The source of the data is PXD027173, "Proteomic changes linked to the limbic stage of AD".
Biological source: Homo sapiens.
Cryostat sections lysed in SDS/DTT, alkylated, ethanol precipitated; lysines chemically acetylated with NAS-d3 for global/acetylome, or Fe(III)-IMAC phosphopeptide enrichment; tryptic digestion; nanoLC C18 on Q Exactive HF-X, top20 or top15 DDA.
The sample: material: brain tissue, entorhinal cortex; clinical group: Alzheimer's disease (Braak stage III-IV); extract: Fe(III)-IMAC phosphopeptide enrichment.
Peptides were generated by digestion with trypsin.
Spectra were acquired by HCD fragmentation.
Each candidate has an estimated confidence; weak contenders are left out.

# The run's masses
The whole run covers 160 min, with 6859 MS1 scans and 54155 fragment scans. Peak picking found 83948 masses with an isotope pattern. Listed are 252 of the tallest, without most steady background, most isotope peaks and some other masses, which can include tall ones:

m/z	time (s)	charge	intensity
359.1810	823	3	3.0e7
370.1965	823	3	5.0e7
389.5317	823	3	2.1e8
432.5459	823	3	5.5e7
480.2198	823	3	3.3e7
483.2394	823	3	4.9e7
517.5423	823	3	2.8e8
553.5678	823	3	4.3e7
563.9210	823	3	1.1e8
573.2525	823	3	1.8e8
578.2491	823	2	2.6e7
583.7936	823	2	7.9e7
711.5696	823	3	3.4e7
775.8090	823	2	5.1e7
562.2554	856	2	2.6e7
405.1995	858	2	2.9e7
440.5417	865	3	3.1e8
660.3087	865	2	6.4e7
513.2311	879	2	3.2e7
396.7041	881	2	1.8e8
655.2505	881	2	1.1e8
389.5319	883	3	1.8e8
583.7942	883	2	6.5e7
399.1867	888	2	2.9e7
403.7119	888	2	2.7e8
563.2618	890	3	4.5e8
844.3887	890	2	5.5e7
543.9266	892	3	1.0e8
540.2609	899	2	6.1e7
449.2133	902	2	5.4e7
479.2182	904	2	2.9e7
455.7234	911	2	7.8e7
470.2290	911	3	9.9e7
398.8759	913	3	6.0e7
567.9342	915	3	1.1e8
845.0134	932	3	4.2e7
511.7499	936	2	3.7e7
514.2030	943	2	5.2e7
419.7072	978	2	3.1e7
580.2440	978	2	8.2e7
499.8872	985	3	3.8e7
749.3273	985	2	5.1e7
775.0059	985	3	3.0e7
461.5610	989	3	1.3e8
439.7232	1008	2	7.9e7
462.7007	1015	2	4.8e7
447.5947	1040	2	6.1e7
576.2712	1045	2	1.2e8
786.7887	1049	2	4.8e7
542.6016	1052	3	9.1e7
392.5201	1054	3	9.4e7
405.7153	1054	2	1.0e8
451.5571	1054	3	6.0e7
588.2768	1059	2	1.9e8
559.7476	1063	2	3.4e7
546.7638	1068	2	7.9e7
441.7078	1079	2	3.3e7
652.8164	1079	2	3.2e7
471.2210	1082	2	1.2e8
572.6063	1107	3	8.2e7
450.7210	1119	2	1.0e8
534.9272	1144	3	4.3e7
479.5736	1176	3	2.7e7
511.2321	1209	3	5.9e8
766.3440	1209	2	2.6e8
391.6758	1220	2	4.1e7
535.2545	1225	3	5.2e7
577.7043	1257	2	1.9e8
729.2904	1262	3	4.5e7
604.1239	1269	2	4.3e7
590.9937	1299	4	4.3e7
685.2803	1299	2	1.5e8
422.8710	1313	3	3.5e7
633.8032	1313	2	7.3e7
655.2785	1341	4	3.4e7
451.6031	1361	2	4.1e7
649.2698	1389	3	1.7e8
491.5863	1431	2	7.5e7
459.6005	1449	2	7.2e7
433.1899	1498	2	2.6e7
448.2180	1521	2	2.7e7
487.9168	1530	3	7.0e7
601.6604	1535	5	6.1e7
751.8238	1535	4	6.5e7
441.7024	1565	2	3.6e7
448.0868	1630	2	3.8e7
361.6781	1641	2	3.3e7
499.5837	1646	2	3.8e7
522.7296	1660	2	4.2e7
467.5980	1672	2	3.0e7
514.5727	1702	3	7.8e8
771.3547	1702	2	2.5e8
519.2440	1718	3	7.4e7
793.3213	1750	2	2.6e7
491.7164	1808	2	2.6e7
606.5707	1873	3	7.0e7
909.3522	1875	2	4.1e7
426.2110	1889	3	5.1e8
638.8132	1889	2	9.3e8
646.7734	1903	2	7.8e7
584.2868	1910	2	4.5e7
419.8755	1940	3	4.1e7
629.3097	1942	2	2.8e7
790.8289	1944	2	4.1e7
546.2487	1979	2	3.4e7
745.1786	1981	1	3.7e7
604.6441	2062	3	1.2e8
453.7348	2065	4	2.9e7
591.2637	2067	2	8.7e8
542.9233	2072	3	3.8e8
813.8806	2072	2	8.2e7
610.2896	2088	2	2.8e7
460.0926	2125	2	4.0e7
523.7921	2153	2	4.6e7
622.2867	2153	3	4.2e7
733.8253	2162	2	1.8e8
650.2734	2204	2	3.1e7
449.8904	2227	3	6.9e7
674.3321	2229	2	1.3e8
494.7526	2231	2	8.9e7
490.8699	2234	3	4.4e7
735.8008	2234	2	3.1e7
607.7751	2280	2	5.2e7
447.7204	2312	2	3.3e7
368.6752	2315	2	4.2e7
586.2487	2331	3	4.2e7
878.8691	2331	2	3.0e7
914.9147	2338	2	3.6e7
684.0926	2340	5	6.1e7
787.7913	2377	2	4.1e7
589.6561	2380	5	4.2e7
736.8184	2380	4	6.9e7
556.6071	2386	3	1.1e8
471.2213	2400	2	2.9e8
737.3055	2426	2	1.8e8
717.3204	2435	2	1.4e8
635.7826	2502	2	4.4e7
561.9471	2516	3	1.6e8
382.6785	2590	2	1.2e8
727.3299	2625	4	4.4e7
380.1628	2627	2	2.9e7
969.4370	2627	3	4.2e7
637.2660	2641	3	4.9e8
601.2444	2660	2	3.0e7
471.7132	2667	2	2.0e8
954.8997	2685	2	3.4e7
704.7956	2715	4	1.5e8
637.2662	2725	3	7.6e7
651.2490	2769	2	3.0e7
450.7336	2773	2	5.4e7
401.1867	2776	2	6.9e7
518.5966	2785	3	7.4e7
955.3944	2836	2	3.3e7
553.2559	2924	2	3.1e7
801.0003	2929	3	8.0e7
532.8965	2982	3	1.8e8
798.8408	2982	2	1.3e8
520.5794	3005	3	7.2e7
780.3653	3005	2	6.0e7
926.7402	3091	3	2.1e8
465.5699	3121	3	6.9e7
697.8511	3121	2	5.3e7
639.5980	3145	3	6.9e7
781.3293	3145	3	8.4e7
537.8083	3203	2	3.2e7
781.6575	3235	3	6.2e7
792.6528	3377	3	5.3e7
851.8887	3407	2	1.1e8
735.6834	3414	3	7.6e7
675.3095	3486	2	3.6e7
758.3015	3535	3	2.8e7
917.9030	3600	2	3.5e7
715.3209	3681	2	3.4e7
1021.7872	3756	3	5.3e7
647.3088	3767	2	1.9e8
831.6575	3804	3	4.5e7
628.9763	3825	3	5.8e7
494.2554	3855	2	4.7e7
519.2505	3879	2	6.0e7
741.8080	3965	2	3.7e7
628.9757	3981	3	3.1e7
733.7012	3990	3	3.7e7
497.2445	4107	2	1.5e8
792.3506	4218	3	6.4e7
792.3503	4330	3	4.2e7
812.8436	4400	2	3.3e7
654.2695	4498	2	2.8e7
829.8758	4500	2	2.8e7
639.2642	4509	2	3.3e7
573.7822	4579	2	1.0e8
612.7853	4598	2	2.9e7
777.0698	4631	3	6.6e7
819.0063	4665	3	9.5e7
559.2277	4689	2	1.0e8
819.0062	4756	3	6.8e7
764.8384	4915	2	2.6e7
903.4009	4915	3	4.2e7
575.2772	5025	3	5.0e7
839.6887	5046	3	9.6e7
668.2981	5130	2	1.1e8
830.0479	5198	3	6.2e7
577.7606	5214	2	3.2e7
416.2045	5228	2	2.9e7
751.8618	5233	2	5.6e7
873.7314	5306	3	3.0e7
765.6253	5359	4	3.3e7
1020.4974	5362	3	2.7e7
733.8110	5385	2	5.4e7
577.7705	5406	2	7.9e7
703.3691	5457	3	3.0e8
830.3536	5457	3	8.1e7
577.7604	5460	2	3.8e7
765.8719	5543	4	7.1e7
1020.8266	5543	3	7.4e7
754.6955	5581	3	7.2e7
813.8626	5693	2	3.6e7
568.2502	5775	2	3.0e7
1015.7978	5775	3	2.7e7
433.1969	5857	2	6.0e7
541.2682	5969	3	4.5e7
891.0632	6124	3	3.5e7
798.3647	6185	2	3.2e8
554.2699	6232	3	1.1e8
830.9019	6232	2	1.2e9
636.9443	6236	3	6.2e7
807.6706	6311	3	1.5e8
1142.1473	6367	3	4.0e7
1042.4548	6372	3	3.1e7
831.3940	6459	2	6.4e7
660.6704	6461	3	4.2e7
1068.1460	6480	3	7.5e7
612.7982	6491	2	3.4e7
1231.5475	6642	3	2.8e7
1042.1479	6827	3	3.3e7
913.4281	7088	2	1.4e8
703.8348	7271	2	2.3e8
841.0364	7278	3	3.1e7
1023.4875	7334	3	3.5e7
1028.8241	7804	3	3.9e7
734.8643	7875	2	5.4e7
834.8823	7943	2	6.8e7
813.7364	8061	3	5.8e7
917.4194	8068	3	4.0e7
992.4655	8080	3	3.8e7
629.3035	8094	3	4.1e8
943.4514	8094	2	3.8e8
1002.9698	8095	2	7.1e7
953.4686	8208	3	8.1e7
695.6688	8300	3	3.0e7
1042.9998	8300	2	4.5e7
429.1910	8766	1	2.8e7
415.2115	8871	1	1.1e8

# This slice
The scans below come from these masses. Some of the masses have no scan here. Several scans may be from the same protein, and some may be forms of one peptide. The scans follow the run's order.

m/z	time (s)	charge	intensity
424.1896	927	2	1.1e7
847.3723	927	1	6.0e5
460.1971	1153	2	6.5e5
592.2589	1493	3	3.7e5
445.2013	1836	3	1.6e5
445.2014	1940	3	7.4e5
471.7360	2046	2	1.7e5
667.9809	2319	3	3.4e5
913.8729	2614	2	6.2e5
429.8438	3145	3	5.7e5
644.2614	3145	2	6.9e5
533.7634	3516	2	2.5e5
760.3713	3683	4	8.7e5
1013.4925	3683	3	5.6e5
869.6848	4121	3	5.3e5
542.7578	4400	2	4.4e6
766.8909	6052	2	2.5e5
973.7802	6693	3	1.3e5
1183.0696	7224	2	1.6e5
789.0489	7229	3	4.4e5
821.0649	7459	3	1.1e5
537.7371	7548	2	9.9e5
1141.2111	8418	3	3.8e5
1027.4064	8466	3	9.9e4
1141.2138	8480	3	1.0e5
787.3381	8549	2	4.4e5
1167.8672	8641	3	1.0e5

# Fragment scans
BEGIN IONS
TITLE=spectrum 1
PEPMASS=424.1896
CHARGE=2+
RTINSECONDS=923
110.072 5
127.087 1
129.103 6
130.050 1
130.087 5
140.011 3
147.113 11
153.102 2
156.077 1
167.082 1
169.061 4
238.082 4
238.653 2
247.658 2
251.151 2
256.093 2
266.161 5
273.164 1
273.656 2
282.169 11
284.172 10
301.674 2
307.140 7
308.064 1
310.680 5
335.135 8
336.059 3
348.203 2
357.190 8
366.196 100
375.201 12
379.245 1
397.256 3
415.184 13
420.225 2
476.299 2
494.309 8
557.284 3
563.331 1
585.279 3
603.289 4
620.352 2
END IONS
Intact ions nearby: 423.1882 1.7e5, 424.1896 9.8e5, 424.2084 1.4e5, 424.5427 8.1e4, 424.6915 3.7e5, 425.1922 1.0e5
Peaks accounted for: immonium H = 110.07, y1-H2O = 129.10, y1-NH3 = 130.09, y1 = 147.11, b2-H2O = 169.06, y4++ = 247.66, b3-H3PO4 = 256.09, y2-H2O = 266.16, y5-H3PO4++ = 282.17, y2 = 284.17, y6-H3PO4++ = 310.68, b3-H2O = 336.06, int. PLH = 348.20, prec-H3PO4++ = 375.20, y3-H2O = 379.25, y3 = 397.26, prec-H2O++ = 415.18, y4-H2O = 476.30, y4 = 494.31, y5-H3PO4 = 563.33, b6-H3PO4 = 603.29, y6-H3PO4 = 620.35
Sequences that fit:
- EGS[Phospho]PLHK [very high]

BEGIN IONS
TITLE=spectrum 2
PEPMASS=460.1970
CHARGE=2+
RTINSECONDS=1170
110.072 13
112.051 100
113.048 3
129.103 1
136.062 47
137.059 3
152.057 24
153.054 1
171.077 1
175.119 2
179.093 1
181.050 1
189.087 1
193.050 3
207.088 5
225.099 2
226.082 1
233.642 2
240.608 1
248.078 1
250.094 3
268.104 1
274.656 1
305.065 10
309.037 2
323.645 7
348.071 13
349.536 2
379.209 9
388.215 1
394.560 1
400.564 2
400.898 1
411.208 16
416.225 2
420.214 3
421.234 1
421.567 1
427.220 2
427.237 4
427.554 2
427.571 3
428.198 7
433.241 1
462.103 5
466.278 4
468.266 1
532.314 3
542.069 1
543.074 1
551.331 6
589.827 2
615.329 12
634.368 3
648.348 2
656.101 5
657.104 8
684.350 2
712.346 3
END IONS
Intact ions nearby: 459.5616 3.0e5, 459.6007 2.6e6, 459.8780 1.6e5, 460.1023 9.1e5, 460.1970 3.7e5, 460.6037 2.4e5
Peaks accounted for: immonium H = 110.07, y1 = 175.12, b2-H3PO4 = 207.09, b2 = 305.07, prec-H3PO4++ = 411.21, prec-CH4SO++ = 428.20, y5-CH4SO = 551.33, y5 = 615.33, y6-H3PO4 = 684.35
Sequences that fit:
- HS[Phospho]PPM[Oxidation]VR [very high]

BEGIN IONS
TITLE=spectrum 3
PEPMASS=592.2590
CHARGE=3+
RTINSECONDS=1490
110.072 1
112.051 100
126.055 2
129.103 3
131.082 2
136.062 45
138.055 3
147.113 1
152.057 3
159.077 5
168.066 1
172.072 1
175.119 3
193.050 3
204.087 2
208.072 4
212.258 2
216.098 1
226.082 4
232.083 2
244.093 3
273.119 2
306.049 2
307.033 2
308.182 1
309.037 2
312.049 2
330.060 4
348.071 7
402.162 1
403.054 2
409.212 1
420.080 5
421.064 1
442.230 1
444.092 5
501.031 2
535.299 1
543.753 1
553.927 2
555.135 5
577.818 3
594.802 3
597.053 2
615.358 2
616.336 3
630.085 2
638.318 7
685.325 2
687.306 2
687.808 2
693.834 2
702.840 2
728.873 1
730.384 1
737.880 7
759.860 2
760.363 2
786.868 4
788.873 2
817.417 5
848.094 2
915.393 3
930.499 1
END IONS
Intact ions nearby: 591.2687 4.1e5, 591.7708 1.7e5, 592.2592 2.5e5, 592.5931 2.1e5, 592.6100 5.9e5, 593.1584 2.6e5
Peaks accounted for: a2 = 131.08, b2 = 159.08, y1 = 175.12, b3 = 273.12, y6-H3PO4++ = 308.18, b4 = 402.16, y8-H3PO4++ = 409.21, y12-H3PO4++ = 594.80, y6-H3PO4 = 615.36, y13-H3PO4++ = 638.32, y13++ = 687.31, y13++ isotope = 687.81, y14-H3PO4++ = 702.84, y7-H3PO4 = 730.38, y15-H3PO4++ = 759.86, y15-H3PO4++ isotope = 760.36, y8-H3PO4 = 817.42, y8 = 915.39, y9-H3PO4 = 930.50
Sequences that fit:
- TGNESGSNLSDSGS[Phospho]VKR [low]
- TGNESGSNLSDS[Phospho]GSVKR [low]

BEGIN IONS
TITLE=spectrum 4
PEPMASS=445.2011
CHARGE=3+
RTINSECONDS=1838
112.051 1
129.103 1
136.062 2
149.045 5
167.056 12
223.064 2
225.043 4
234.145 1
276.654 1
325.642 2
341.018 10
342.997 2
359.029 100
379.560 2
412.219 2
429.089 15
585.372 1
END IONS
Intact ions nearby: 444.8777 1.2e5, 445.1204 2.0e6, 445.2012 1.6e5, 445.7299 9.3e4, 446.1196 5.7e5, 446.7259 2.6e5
Peaks accounted for: y1-H2O = 129.10, y2 = 234.15
Sequences that fit:
- SSS[Phospho]ISSIDKDSK [very low]
- SSSIS[Phospho]SIDKDSK [very low]
- S[Phospho]SSISSIDKDSK [very low]
- SS[Phospho]SISSIDKDSK [very low]

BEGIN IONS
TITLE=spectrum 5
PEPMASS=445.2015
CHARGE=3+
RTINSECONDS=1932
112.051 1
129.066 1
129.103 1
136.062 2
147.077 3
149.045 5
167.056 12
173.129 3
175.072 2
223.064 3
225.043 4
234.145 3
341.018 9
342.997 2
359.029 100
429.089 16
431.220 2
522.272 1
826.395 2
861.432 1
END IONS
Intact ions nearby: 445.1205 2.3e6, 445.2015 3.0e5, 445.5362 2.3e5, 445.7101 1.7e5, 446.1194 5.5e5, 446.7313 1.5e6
Peaks accounted for: y1-H2O = 129.10, a2 = 147.08, b2 = 175.07, y2 = 234.15, y8-H3PO4++ = 431.22, y8-H3PO4 = 861.43
Sequences that fit:
- SSSIS[Phospho]SIDKDSK [low]
- SSSISS[Phospho]IDKDSK [very low]

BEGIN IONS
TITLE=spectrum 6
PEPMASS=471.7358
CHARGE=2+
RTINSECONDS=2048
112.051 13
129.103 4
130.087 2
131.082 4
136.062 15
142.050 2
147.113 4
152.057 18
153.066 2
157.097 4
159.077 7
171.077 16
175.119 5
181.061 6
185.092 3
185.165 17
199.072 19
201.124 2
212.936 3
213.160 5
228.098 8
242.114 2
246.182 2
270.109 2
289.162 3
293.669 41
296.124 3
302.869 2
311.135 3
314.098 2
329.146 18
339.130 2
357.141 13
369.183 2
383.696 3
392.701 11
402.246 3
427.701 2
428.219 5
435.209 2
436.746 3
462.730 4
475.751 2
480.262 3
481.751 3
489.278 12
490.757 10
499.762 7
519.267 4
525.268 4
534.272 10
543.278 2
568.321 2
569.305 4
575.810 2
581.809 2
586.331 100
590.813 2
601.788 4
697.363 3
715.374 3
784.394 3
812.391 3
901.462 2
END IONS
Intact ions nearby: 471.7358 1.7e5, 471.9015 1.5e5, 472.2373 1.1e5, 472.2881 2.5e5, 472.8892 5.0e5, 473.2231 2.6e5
Peaks accounted for: a2 = 131.08, int. PS-CO = 157.10, b2 = 159.08, int. S[Dehydrated]E-CO = 171.08, y1 = 175.12, int. S[Dehydrated]E-H2O = 181.06, int. PS = 185.09, int. S[Dehydrated]E = 199.07, int. SL = 201.12, b3 = 228.10, int. AS[Dehydrated]E = 270.11, y2 = 289.16, y5++ = 293.67, int. S[Dehydrated]EP = 296.12, a4 = 329.15, b4-H2O = 339.13, b4 = 357.14, y7-H2O++ = 383.70, y7++ = 392.70, y3 = 402.25, y8++ = 428.22, prec-H2O++ = 462.73, y4 = 489.28, y5-H2O = 568.32, y5-NH3 = 569.31, y5 = 586.33, y6-H2O = 697.36, y6 = 715.37, y7 = 784.39
Sequences that fit:
- SAS[Dehydrated]EPSLNR [high]

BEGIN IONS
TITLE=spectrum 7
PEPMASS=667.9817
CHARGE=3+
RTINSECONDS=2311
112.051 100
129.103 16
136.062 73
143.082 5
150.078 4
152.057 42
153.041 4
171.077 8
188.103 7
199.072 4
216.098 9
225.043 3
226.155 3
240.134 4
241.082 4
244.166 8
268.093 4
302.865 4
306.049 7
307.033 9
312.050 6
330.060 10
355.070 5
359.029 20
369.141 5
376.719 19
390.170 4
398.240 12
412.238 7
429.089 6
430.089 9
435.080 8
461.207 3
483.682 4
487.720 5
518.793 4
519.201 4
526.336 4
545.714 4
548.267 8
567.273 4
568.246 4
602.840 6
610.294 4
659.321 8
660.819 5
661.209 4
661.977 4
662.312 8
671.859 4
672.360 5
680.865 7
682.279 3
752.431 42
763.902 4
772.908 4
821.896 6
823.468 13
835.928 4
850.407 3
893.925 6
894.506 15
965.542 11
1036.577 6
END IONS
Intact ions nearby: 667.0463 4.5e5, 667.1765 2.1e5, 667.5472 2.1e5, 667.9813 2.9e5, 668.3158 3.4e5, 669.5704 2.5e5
Peaks accounted for: y1-H2O = 129.10, a2 = 188.10, b2-NH3 = 199.07, b2 = 216.10, y2-H2O = 226.16, int. PAA = 240.13, y2 = 244.17, y7++ = 376.72, y4 = 398.24, y8++ = 412.24, y11++ = 518.79, y5 = 526.34, y18+++ = 567.27, y13++ = 602.84, prec-H2O+++ = 661.98, prec-NH3+++ = 662.31, y15-H3PO4++ = 680.87, y7 = 752.43, y17-H3PO4++ = 772.91, y17++ = 821.90, y8 = 823.47, y18++ = 850.41, y19++ = 893.93, y9 = 894.51, y10 = 965.54, y11 = 1036.58
Sequences that fit:
- QSSGPSSS[Phospho]PAAAAAPEKPGPK [moderate]
- QSSGPSS[Phospho]SPAAAAAPEKPGPK [very low]

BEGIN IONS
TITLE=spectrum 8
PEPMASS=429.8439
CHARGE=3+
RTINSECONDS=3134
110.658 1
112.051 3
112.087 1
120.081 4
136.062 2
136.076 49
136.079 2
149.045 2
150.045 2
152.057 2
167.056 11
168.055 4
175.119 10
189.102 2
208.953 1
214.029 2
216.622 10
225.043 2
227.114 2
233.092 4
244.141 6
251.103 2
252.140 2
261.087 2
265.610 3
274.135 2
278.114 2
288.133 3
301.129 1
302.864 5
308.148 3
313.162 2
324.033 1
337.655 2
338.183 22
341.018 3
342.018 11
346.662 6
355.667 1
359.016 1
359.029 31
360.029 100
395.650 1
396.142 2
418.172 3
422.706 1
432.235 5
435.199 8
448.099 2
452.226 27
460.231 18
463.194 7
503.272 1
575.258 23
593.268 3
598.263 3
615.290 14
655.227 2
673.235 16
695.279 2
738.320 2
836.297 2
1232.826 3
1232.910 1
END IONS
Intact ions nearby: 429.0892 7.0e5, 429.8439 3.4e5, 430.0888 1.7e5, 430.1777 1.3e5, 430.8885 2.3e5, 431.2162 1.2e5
Peaks accounted for: immonium R-NH3 = 112.09, immonium F = 120.08, immonium Y = 136.08, y1 = 175.12, b2-NH3 = 227.11, b2 = 244.14, int. YN = 278.11, b5-H3PO4++ = 288.13, y4++ = 308.15, b3-H3PO4 = 313.16, y2 = 338.18, y3-NH3 = 435.20, y3 = 452.23, b4-H3PO4 = 460.23, b5-H3PO4 = 575.26, y4-NH3 = 598.26, y4 = 615.29, b5-H2O = 655.23, b5 = 673.24, b6-H3PO4 = 738.32, b6 = 836.30
Sequences that fit:
- SRS[Phospho]FDYNYR [very high]

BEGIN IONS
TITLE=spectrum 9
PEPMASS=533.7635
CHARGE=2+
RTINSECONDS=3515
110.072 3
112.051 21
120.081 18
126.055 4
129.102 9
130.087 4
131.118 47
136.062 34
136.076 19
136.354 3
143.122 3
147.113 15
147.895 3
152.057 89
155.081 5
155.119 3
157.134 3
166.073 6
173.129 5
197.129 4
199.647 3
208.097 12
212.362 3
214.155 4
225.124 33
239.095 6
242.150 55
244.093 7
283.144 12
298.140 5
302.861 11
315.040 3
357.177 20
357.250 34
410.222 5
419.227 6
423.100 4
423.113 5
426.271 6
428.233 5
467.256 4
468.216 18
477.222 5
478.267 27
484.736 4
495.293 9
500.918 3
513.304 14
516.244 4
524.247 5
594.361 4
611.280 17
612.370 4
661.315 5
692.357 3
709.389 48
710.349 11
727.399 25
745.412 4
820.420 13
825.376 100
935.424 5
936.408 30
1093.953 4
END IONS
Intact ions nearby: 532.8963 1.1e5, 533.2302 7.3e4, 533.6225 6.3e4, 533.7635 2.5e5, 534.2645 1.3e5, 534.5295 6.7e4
Peaks accounted for: y1-H2O = 129.10, y1-NH3 = 130.09, y1 = 147.11, a2 = 214.16, b2-NH3 = 225.12, b2 = 242.15, int. QD = 244.09, b3 = 357.18, y3 = 357.25, y4-H3PO4 = 426.27, y8-H3PO4++ = 428.23, y8-H2O++ = 468.22, y8++ = 477.22, y5-H3PO4 = 513.30, y4 = 524.25, y5 = 611.28, y6-H3PO4 = 612.37, y6 = 710.35, y7-H3PO4 = 727.40, y7 = 825.38, y8-H2O = 935.42, y8-NH3 = 936.41
Sequences that fit:
- LQDVSS[Phospho]PLK [very high]

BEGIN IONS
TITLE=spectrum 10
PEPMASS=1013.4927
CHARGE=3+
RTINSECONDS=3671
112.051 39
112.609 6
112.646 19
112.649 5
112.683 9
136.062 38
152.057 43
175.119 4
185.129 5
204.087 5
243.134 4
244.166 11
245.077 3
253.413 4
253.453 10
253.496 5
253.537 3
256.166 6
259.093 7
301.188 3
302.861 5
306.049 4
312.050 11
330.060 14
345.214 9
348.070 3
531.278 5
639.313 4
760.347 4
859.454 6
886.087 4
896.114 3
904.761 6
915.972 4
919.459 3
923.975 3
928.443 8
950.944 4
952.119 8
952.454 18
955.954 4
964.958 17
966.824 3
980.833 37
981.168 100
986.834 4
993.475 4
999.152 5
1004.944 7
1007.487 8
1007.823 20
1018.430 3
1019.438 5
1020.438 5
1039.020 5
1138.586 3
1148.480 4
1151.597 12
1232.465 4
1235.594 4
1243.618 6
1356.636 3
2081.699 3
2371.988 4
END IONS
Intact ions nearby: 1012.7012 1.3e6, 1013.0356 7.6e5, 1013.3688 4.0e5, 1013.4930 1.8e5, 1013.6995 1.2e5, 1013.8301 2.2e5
Peaks accounted for: y1 = 175.12, b2 = 185.13, b3 = 256.17, b8-H3PO4 = 639.31, y18++ = 859.45, y19++ = 923.98, y28+++ = 928.44, b19++ = 950.94, y29+++ = 952.12, y29+++ isotope = 952.45, prec-H3PO4+++ = 980.83, prec-H3PO4+++ isotope = 981.17, prec-H2O+++ = 1007.49, prec-NH3+++ = 1007.82, y21++ = 1039.02, y12 = 1138.59, y23++ = 1151.60, y25-H3PO4++ = 1243.62, y27++ = 1356.64
Sequences that fit:
- ALAAGADS[Phospho]PKTEEARPSPAPGPGTPTGTPTR [high]

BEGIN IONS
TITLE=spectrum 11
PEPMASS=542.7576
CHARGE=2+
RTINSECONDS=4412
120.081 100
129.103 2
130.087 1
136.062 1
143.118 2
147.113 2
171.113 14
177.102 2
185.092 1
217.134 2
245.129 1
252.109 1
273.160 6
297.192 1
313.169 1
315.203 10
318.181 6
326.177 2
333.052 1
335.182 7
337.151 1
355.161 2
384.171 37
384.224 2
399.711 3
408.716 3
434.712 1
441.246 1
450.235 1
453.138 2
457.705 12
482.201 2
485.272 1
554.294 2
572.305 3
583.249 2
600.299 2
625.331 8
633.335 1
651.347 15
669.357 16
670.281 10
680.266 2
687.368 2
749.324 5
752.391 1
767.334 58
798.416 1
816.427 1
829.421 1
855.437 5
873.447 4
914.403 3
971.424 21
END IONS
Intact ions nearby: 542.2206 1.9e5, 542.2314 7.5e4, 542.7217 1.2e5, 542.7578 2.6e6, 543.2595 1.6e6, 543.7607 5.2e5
Peaks accounted for: immonium F = 120.08, y1-H2O = 129.10, y1-NH3 = 130.09, a2 = 143.12, y1 = 147.11, b2 = 171.11, int. PS = 185.09, int. FP-CO = 217.13, int. FP = 245.13, y3-H2O = 297.19, y3 = 315.20, b3 = 318.18, y7-H3PO4++ = 335.18, y7++ = 384.17, y4-H3PO4 = 384.22, y8-H3PO4++ = 408.72, int. PSTS[Phospho] = 453.14, y8++ = 457.71, y4 = 482.20, y5-H3PO4 = 485.27, y6-H3PO4 = 572.31, y5 = 583.25, y7-H3PO4 = 669.36, y6 = 670.28, y7-H2O = 749.32, y7 = 767.33, y8-H3PO4 = 816.43, y9-H3PO4 = 873.45, y8 = 914.40, y9 = 971.42
Sequences that fit:
- IGFPSTS[Phospho]PAK [very high]

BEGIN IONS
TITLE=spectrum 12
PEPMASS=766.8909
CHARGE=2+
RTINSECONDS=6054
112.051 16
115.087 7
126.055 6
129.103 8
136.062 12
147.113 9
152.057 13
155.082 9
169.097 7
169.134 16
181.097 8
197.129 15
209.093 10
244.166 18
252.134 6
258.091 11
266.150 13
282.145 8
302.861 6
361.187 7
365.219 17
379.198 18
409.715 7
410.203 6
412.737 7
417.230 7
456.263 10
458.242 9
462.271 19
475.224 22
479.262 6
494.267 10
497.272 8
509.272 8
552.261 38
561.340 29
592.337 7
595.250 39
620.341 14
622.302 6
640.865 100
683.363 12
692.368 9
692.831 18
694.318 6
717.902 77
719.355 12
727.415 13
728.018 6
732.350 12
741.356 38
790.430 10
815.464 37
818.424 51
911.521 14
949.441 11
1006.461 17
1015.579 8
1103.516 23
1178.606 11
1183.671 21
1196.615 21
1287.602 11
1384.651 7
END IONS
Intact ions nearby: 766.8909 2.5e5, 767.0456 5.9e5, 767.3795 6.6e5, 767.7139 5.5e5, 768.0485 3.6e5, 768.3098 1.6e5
Peaks accounted for: y1-H2O = 129.10, y1 = 147.11, b2-H3PO4 = 155.08, b3-H3PO4 = 252.13, int. PPA = 266.15, y9-NH3++ = 456.26, y12++ = 592.34, b7-H3PO4 = 620.34, y13++ = 640.87, prec-H3PO4++ = 717.90, y8 = 815.46, y9-NH3 = 911.52, y10 = 1015.58, y12 = 1183.67, b13 = 1287.60
Sequences that fit:
- AT[Phospho]PPASLPGSLTNVK [high]

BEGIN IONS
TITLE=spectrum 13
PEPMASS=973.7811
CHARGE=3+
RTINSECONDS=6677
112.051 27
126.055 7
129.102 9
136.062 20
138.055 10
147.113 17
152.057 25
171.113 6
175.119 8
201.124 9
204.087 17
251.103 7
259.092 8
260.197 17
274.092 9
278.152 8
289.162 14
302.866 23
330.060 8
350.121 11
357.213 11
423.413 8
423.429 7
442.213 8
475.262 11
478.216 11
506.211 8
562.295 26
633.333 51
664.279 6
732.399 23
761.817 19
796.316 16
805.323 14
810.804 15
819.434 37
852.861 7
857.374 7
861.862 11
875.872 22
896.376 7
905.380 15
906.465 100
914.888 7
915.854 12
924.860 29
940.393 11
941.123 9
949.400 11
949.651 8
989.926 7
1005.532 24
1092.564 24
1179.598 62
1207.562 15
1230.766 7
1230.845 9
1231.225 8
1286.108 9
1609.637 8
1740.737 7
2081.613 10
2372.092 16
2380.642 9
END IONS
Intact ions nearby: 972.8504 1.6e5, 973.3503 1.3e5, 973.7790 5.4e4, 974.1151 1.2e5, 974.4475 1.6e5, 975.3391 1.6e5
Peaks accounted for: int. VA = 171.11, y1 = 175.12, int. SI = 201.12, y3 = 289.16, b3 = 350.12, b5-CH4SO = 442.21, y5 = 475.26, a5 = 478.22, b5 = 506.21, y6 = 562.30, y7 = 633.33, b7 = 664.28, y8 = 732.40, b16-H2O++ = 805.32, y9 = 819.43, b17-H2O++ = 861.86, b18-H2O++ = 905.38, y10 = 906.47, prec-H3PO4+++ = 941.12, y11 = 1005.53, y12 = 1092.56, y13 = 1179.60, y25++ = 1207.56, b16-H2O = 1609.64, b17 = 1740.74
Sequences that fit:
- MAM[Oxidation]GVSALTHS[Phospho]PSSSSISSVSSVASSVGGR [low]
- M[Oxidation]AMGVSALTHS[Phospho]PSSSSISSVSSVASSVGGR [very low]

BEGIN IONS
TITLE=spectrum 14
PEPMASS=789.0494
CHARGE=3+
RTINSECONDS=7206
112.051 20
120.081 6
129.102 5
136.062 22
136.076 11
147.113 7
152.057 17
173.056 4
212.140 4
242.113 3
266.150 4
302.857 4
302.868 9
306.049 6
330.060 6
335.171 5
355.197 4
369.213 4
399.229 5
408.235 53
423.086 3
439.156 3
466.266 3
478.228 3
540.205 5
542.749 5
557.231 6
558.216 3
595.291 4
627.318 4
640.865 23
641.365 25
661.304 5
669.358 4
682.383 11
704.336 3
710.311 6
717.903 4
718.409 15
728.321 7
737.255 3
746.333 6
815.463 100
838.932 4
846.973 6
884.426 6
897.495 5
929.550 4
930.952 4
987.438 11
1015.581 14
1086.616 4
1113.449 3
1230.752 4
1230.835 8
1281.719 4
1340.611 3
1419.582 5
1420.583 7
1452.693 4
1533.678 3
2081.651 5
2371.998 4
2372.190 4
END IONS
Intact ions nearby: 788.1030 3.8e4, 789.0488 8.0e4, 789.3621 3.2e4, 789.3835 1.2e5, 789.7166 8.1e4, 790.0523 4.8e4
Compared with scan 12, the neutral mass is about 832.36 Da heavier. The peaks in common include scan 12's y1, y8, y10 and y13++.
Peaks accounted for: y1-H2O = 129.10, y1 = 147.11, b2 = 173.06, int. PGS = 242.11, int. PPA = 266.15, int. SLPG = 355.20, int. PASL = 369.21, y8-H2O++ = 399.23, y8++ = 408.24, int. PPASL = 466.27, b7-H2O = 558.22, y13++ = 640.87, y13++ isotope = 641.37, y14-H3PO4++ = 682.38, y15-H3PO4++ = 717.90, y7 = 718.41, b9-H2O = 728.32, b9 = 746.33, y8 = 815.46, b12-H3PO4 = 987.44, y10 = 1015.58, y11 = 1086.62, b16-H2O = 1419.58, b16-H2O isotope = 1420.58, b17-H3PO4 = 1452.69
Sequences that fit:
- GDGGSTTGLSAT[Phospho]PPASLPGSLTNVK [high]

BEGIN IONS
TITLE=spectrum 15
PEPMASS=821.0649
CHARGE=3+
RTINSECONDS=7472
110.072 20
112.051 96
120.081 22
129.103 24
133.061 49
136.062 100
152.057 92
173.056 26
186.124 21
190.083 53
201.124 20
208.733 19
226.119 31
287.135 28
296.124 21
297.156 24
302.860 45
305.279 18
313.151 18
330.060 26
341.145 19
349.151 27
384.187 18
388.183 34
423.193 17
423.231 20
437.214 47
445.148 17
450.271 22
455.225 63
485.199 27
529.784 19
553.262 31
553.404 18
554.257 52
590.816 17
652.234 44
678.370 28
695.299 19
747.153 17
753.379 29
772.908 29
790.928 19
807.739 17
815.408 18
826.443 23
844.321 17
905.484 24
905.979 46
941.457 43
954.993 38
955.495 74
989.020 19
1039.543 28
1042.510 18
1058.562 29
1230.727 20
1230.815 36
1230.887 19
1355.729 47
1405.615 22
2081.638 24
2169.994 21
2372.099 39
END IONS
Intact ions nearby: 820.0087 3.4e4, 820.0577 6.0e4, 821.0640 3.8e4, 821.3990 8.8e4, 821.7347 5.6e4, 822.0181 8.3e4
Peaks accounted for: immonium H = 110.07, y1 = 133.06, y2-NH3 = 173.06, y2 = 190.08, int. AGP = 226.12, b4 = 287.14, int. AGPA = 297.16, int. SAGP = 313.15, b5 = 384.19, y4 = 388.18, b6-H2O = 437.21, int. PGPVV = 450.27, b6 = 455.23, y6-H3PO4 = 554.26, y6 = 652.23, b20++ = 905.48, b20++ isotope = 905.98, y20-H3PO4++ = 954.99, y20-H3PO4++ isotope = 955.50, b13-H2O = 1058.56
Sequences that fit:
- ASAGPAPGPVVTAEGLHPSLPS[Phospho]PTGN [high]

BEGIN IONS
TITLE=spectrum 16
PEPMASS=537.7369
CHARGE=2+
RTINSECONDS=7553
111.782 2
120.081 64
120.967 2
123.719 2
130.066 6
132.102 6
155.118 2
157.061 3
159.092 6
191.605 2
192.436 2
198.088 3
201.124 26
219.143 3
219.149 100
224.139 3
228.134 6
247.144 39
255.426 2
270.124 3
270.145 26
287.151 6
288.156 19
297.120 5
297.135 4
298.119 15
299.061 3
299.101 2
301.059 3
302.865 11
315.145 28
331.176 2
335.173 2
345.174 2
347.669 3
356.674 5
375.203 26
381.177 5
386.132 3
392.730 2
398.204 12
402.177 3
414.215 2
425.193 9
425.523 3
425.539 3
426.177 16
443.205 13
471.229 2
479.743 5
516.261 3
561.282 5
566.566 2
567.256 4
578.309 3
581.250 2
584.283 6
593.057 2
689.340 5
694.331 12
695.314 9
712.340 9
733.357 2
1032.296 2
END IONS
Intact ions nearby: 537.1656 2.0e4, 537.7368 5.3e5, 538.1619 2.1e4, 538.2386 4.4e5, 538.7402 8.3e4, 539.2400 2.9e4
Peaks accounted for: immonium F = 120.08, y1 = 132.10, immonium W = 159.09, y2-H3PO4 = 201.12, a2 = 219.15, int. VQ = 228.13, b2 = 247.14, int. QW-CO = 287.15, y3-H3PO4 = 288.16, y2 = 299.10, int. QW = 315.15, b3 = 375.20, y3 = 386.13, int. WQS = 402.18, int. VQW = 414.22, int. QWQ = 443.21, b4 = 561.28, b5 = 689.34
Sequences that fit:
- FVQWQSS[Phospho]I [high]
- FVQWQS[Phospho]SI [very low]

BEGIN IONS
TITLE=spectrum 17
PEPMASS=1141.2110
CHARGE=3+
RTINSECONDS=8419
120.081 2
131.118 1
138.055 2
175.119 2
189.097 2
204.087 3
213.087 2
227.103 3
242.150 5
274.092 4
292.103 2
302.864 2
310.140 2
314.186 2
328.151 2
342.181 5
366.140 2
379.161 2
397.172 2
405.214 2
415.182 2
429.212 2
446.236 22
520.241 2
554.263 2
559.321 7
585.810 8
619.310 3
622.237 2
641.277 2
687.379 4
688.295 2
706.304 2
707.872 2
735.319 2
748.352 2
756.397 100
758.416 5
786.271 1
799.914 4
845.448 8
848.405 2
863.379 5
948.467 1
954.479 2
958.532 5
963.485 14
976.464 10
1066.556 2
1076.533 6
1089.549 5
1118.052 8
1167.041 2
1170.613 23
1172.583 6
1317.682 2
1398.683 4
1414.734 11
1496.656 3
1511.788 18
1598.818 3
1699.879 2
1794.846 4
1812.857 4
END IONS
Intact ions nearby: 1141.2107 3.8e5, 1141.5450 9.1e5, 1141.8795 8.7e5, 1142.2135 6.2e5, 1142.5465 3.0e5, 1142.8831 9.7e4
Peaks accounted for: immonium F = 120.08, y1 = 175.12, int. PD = 213.09, int. PE = 227.10, b2 = 242.15, int. PET-H2O = 310.14, int. PET = 328.15, int. PPF = 342.18, b3 = 405.21, int. PETS = 415.18, y4-NH3 = 429.21, y4 = 446.24, b4 = 520.24, int. PPFPD = 554.26, y5 = 559.32, y11++ = 585.81, b5 = 619.31, int. PEPETS = 641.28, y6 = 687.38, y13++ = 707.87, b6 = 748.35, y14++ = 756.40, y7 = 758.42, y15++ = 799.91, y8 = 845.45, b7 = 863.38, a8 = 948.47, y18-H2O++ = 954.48, y9 = 958.53, y18++ = 963.49, b8 = 976.46, y20++ = 1076.53, b9 = 1089.55, y21-H3PO4++ = 1118.05, y21++ = 1167.04, y11 = 1170.61, b10-H3PO4 = 1172.58, y12 = 1317.68, b12-H3PO4 = 1398.68, y13 = 1414.73, b12 = 1496.66, y14 = 1511.79, y15 = 1598.82, y16 = 1699.88, b16-H3PO4 = 1812.86
Sequences that fit:
- LQYDVEDIIT[Phospho]PEPETSPPFPDLSAQLPSSR [very high]

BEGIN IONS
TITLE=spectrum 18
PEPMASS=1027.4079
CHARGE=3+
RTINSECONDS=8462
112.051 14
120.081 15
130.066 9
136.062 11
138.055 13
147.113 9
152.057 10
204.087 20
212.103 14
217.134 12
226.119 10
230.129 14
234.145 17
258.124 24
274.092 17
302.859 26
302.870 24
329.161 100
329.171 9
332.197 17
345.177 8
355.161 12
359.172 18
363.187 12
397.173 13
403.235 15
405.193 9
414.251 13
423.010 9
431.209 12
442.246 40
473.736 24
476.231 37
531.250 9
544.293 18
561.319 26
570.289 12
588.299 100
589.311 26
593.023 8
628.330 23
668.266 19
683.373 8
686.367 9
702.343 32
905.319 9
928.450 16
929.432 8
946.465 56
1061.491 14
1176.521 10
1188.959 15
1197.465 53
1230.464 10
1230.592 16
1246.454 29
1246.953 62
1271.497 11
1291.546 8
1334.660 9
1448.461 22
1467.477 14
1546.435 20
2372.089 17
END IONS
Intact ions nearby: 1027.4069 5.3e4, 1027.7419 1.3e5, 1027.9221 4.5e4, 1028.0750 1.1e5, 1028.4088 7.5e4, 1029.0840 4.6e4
Peaks accounted for: immonium F = 120.08, y1 = 147.11, int. NP = 212.10, int. PQ = 226.12, a2 = 230.13, y2 = 234.15, b2 = 258.12, b3 = 329.16, int. ALF = 332.20, y3-H2O = 345.18, int. PQE = 355.16, int. PFN = 359.17, y3 = 363.19, a4 = 414.25, b4 = 442.25, y8++ = 473.74, y9++ = 531.25, a5 = 561.32, y5-H2O = 570.29, y5 = 588.30, b5 = 589.31, b6 = 686.37, y6 = 702.34, y8-H2O = 928.45, y8-NH3 = 929.43, y8 = 946.47, y9 = 1061.49, y10 = 1176.52, y21-H3PO4++ = 1197.47, y21++ = 1246.45, y21++ isotope = 1246.95, y11 = 1291.55
Sequences that fit:
- AWALFPPS[Phospho]DDYDDTDDDDPFNPQESK [low]
- AWALFPPSDDYDDT[Phospho]DDDDPFNPQESK [low]

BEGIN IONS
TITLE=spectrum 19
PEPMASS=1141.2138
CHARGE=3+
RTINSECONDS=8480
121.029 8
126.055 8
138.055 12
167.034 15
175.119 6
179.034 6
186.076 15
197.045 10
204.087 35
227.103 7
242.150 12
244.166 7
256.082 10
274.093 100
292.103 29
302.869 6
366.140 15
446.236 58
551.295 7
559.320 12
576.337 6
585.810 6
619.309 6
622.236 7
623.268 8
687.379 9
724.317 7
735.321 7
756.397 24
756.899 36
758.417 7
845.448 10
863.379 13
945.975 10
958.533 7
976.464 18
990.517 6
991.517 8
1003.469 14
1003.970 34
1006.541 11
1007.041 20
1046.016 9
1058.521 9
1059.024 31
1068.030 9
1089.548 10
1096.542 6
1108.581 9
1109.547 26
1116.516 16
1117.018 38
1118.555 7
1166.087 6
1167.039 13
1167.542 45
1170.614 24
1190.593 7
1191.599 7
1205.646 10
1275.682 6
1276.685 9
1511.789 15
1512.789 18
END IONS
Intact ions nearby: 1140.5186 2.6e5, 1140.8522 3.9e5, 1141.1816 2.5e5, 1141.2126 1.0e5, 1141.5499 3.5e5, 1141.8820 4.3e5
The same precursor as scan 17. A modification may sit on another residue here, which would move the fragments between the two sites. Shared peaks include that scan's y7, y8, y9, y11, y11++, y14, y14++ and y21++.
Peaks accounted for: y1 = 175.12, b2 = 242.15, y4 = 446.24, y5 = 559.32, y11++ = 585.81, b5 = 619.31, y6 = 687.38, y14++ = 756.40, y14++ isotope = 756.90, y7 = 758.42, y8 = 845.45, b7 = 863.38, y9 = 958.53, b8 = 976.46, y18++ = 1003.47, b9 = 1089.55, y20++ = 1116.52, y20++ isotope = 1117.02, y21++ = 1167.04, y11 = 1170.61, b10 = 1190.59, b10 isotope = 1191.60, y14 = 1511.79, y14 isotope = 1512.79
Sequences that fit:
- LQYDVEDIITPEPETS[Phospho]PPFPDLSAQLPSSR [high]
- LQYDVEDIITPEPET[Phospho]SPPFPDLSAQLPSSR [very low]

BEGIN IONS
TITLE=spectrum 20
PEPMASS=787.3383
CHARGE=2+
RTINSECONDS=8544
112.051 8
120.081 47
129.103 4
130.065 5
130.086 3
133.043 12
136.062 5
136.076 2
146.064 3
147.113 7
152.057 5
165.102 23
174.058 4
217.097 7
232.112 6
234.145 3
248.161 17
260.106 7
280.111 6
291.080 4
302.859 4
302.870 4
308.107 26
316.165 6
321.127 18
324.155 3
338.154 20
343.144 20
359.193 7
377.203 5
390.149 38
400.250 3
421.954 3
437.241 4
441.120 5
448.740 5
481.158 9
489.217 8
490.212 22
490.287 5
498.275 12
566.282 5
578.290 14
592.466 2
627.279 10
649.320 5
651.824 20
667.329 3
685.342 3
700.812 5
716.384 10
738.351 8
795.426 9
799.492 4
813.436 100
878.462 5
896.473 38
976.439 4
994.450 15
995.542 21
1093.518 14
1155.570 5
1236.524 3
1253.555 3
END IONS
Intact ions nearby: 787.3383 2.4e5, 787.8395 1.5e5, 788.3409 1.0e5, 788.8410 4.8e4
Peaks accounted for: immonium F = 120.08, y1-H2O = 129.10, y1-NH3 = 130.09, immonium C(cam) = 133.04, a1 = 146.06, y1 = 147.11, b1 = 174.06, int. C[Carbamidomethyl]V-CO = 232.11, y2 = 248.16, int. C[Carbamidomethyl]V = 260.11, int. FC[Carbamidomethyl]-CO = 280.11, int. FC[Carbamidomethyl] = 308.11, b2 = 321.13, int. PPE = 324.16, y3-H2O = 359.19, y3 = 377.20, int. PPEL = 437.24, int. C[Carbamidomethyl]VT[Phospho] = 441.12, y8-H3PO4++ = 448.74, b3 = 481.16, y8-NH3++ = 489.22, y4 = 490.29, y9-H3PO4++ = 498.28, int. PPELE = 566.28, y10-H3PO4++ = 578.29, y10++ = 627.28, y11-H3PO4++ = 651.82, int. PPELET = 667.33, y11++ = 700.81, y6 = 716.38, prec-H3PO4++ = 738.35, y7-H2O = 795.43, y7 = 813.44, y8-H3PO4 = 896.47, y8-H2O = 976.44, y8 = 994.45, y9-H3PO4 = 995.54, y9 = 1093.52, y10-H3PO4 = 1155.57, y10-NH3 = 1236.52, y10 = 1253.56
Sequences that fit:
- [Acetyl]-MFC[Carbamidomethyl]VT[Phospho]PPELETK [very high]

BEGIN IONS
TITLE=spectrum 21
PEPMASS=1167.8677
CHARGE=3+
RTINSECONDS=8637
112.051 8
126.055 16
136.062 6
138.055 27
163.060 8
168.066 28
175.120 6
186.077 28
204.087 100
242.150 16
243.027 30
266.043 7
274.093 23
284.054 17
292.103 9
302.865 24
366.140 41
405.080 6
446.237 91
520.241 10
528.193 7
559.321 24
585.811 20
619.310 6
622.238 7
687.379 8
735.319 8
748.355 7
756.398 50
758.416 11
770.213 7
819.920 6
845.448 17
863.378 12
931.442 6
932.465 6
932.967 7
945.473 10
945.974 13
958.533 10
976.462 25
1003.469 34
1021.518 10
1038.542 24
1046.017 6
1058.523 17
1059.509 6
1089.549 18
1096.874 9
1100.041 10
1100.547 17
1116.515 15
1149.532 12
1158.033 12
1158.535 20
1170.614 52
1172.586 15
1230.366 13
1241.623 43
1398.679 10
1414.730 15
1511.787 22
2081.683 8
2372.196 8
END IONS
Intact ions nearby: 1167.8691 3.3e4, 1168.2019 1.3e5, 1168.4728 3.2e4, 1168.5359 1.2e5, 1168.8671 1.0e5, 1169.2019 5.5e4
Against scan 19, this peptide measures about 79.96 Da heavier. Recurring here: that scan's y8, y9, y11, y11++, y14, y14++, y18++ and y20++.
Peaks accounted for: y1 = 175.12, b2 = 242.15, y4 = 446.24, b4 = 520.24, y5 = 559.32, y11++ = 585.81, b5 = 619.31, y6 = 687.38, b6 = 748.36, y14++ = 756.40, y7 = 758.42, y8 = 845.45, b7 = 863.38, y9 = 958.53, b8 = 976.46, y18++ = 1003.47, b9 = 1089.55, y20++ = 1116.52, y21-H3PO4++ = 1158.03, y21-H3PO4++ isotope = 1158.54, y11 = 1170.61, b10-H3PO4 = 1172.59, b12-H3PO4 = 1398.68, y13 = 1414.73, y14 = 1511.79
Sequences that fit:
- LQYDVEDIIT[Phospho]PEPETS[Phospho]PPFPDLSAQLPSSR [high]
- LQYDVEDIIT[Phospho]PEPET[Phospho]SPPFPDLSAQLPSSR [very low]

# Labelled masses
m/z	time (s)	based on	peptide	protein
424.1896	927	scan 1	EGS[Phospho]PLHK	CLIP2
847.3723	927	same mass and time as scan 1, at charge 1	EGS[Phospho]PLHK	CLIP2
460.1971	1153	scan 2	HS[Phospho]PPM[Oxidation]VR	PRPSAP2
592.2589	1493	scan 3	TGNESGSNLSDSGS[Phospho]VKR (site uncertain)	CLIP2
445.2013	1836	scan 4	SSS[Phospho]ISSIDKDSK (only a guess)	STXBP5L, if the peptide is right
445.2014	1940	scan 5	SSSIS[Phospho]SIDKDSK (site uncertain)	STXBP5L
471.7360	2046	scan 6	SAS[Dehydrated]EPSLNR	BRAF
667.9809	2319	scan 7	QSSGPSSS[Phospho]PAAAAAPEKPGPK (site uncertain)	CLIP2
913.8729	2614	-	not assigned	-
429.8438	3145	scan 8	SRS[Phospho]FDYNYR	SRSF10
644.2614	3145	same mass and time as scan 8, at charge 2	SRS[Phospho]FDYNYR	SRSF10
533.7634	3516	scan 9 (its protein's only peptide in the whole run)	LQDVSS[Phospho]PLK	DOK5 (rests on one peptide)
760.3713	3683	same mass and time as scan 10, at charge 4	ALAAGADS[Phospho]PKTEEARPSPAPGPGTPTGTPTR	TBC1D10B
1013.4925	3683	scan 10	ALAAGADS[Phospho]PKTEEARPSPAPGPGTPTGTPTR	TBC1D10B
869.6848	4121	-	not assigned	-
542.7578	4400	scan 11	IGFPSTS[Phospho]PAK	CLIP2
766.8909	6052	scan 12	AT[Phospho]PPASLPGSLTNVK	BRAF
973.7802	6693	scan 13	MAM[Oxidation]GVSALTHS[Phospho]PSSSSISSVSSVASSVGGR (uncertain)	CLIP2, if the peptide is right
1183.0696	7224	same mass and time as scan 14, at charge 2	GDGGSTTGLSAT[Phospho]PPASLPGSLTNVK	BRAF
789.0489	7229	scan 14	GDGGSTTGLSAT[Phospho]PPASLPGSLTNVK	BRAF
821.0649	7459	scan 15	ASAGPAPGPVVTAEGLHPSLPS[Phospho]PTGN	TBC1D10B
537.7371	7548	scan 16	FVQWQSS[Phospho]I (site uncertain)	TTYH1
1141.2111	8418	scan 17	LQYDVEDIIT[Phospho]PEPETSPPFPDLSAQLPSSR	STXBP5L
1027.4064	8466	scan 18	AWALFPPS[Phospho]DDYDDTDDDDPFNPQESK (site uncertain)	TTYH1
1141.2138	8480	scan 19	LQYDVEDIITPEPETS[Phospho]PPFPDLSAQLPSSR (site uncertain)	STXBP5L
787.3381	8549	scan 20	[Acetyl]-MFC[Carbamidomethyl]VT[Phospho]PPELETK	PRPSAP2
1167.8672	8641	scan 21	LQYDVEDIIT[Phospho]PEPETS[Phospho]PPFPDLSAQLPSSR (site uncertain)	STXBP5L

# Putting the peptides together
- Scans 1, 3, 7 and 11: 4 peptides of CAP-Gly domain-containing linker protein 2 (CLIP2, Q9UDT6). These scans cover residues 40-67, 198-214 and 288-297 of its 1046 residues. Scan 13 may belong here too.
- Scans 2 and 20: 2 peptides of Phosphoribosyl pyrophosphate synthase-associated protein 2 (PRPSAP2, O60256). These scans cover residues 1-12 and 226-232 of its 369 residues.
- Scans 5, 17, 19 and 21: 2 peptides of Syntaxin-binding protein 5-like (STXBP5L, Q9Y2K9). These scans cover residues 559-588 and 818-829 of its 1186 residues. Scan 4 may belong here too.
- Scans 6, 12 and 14: 3 peptides of Serine/threonine-protein kinase B-raf (BRAF, P15056). These scans cover residues 390-414 and 727-735 of its 766 residues.
- Scans 10 and 15: 2 peptides of TBC1 domain family member 10B (TBC1D10B, Q4KMP7). These scans cover residues 125-155 and 686-711 of its 808 residues.
- Scans 16 and 18: 2 peptides of Protein tweety homolog 1 (TTYH1, Q9H313). These scans cover residues 416-441 and 443-450 of its 450 residues.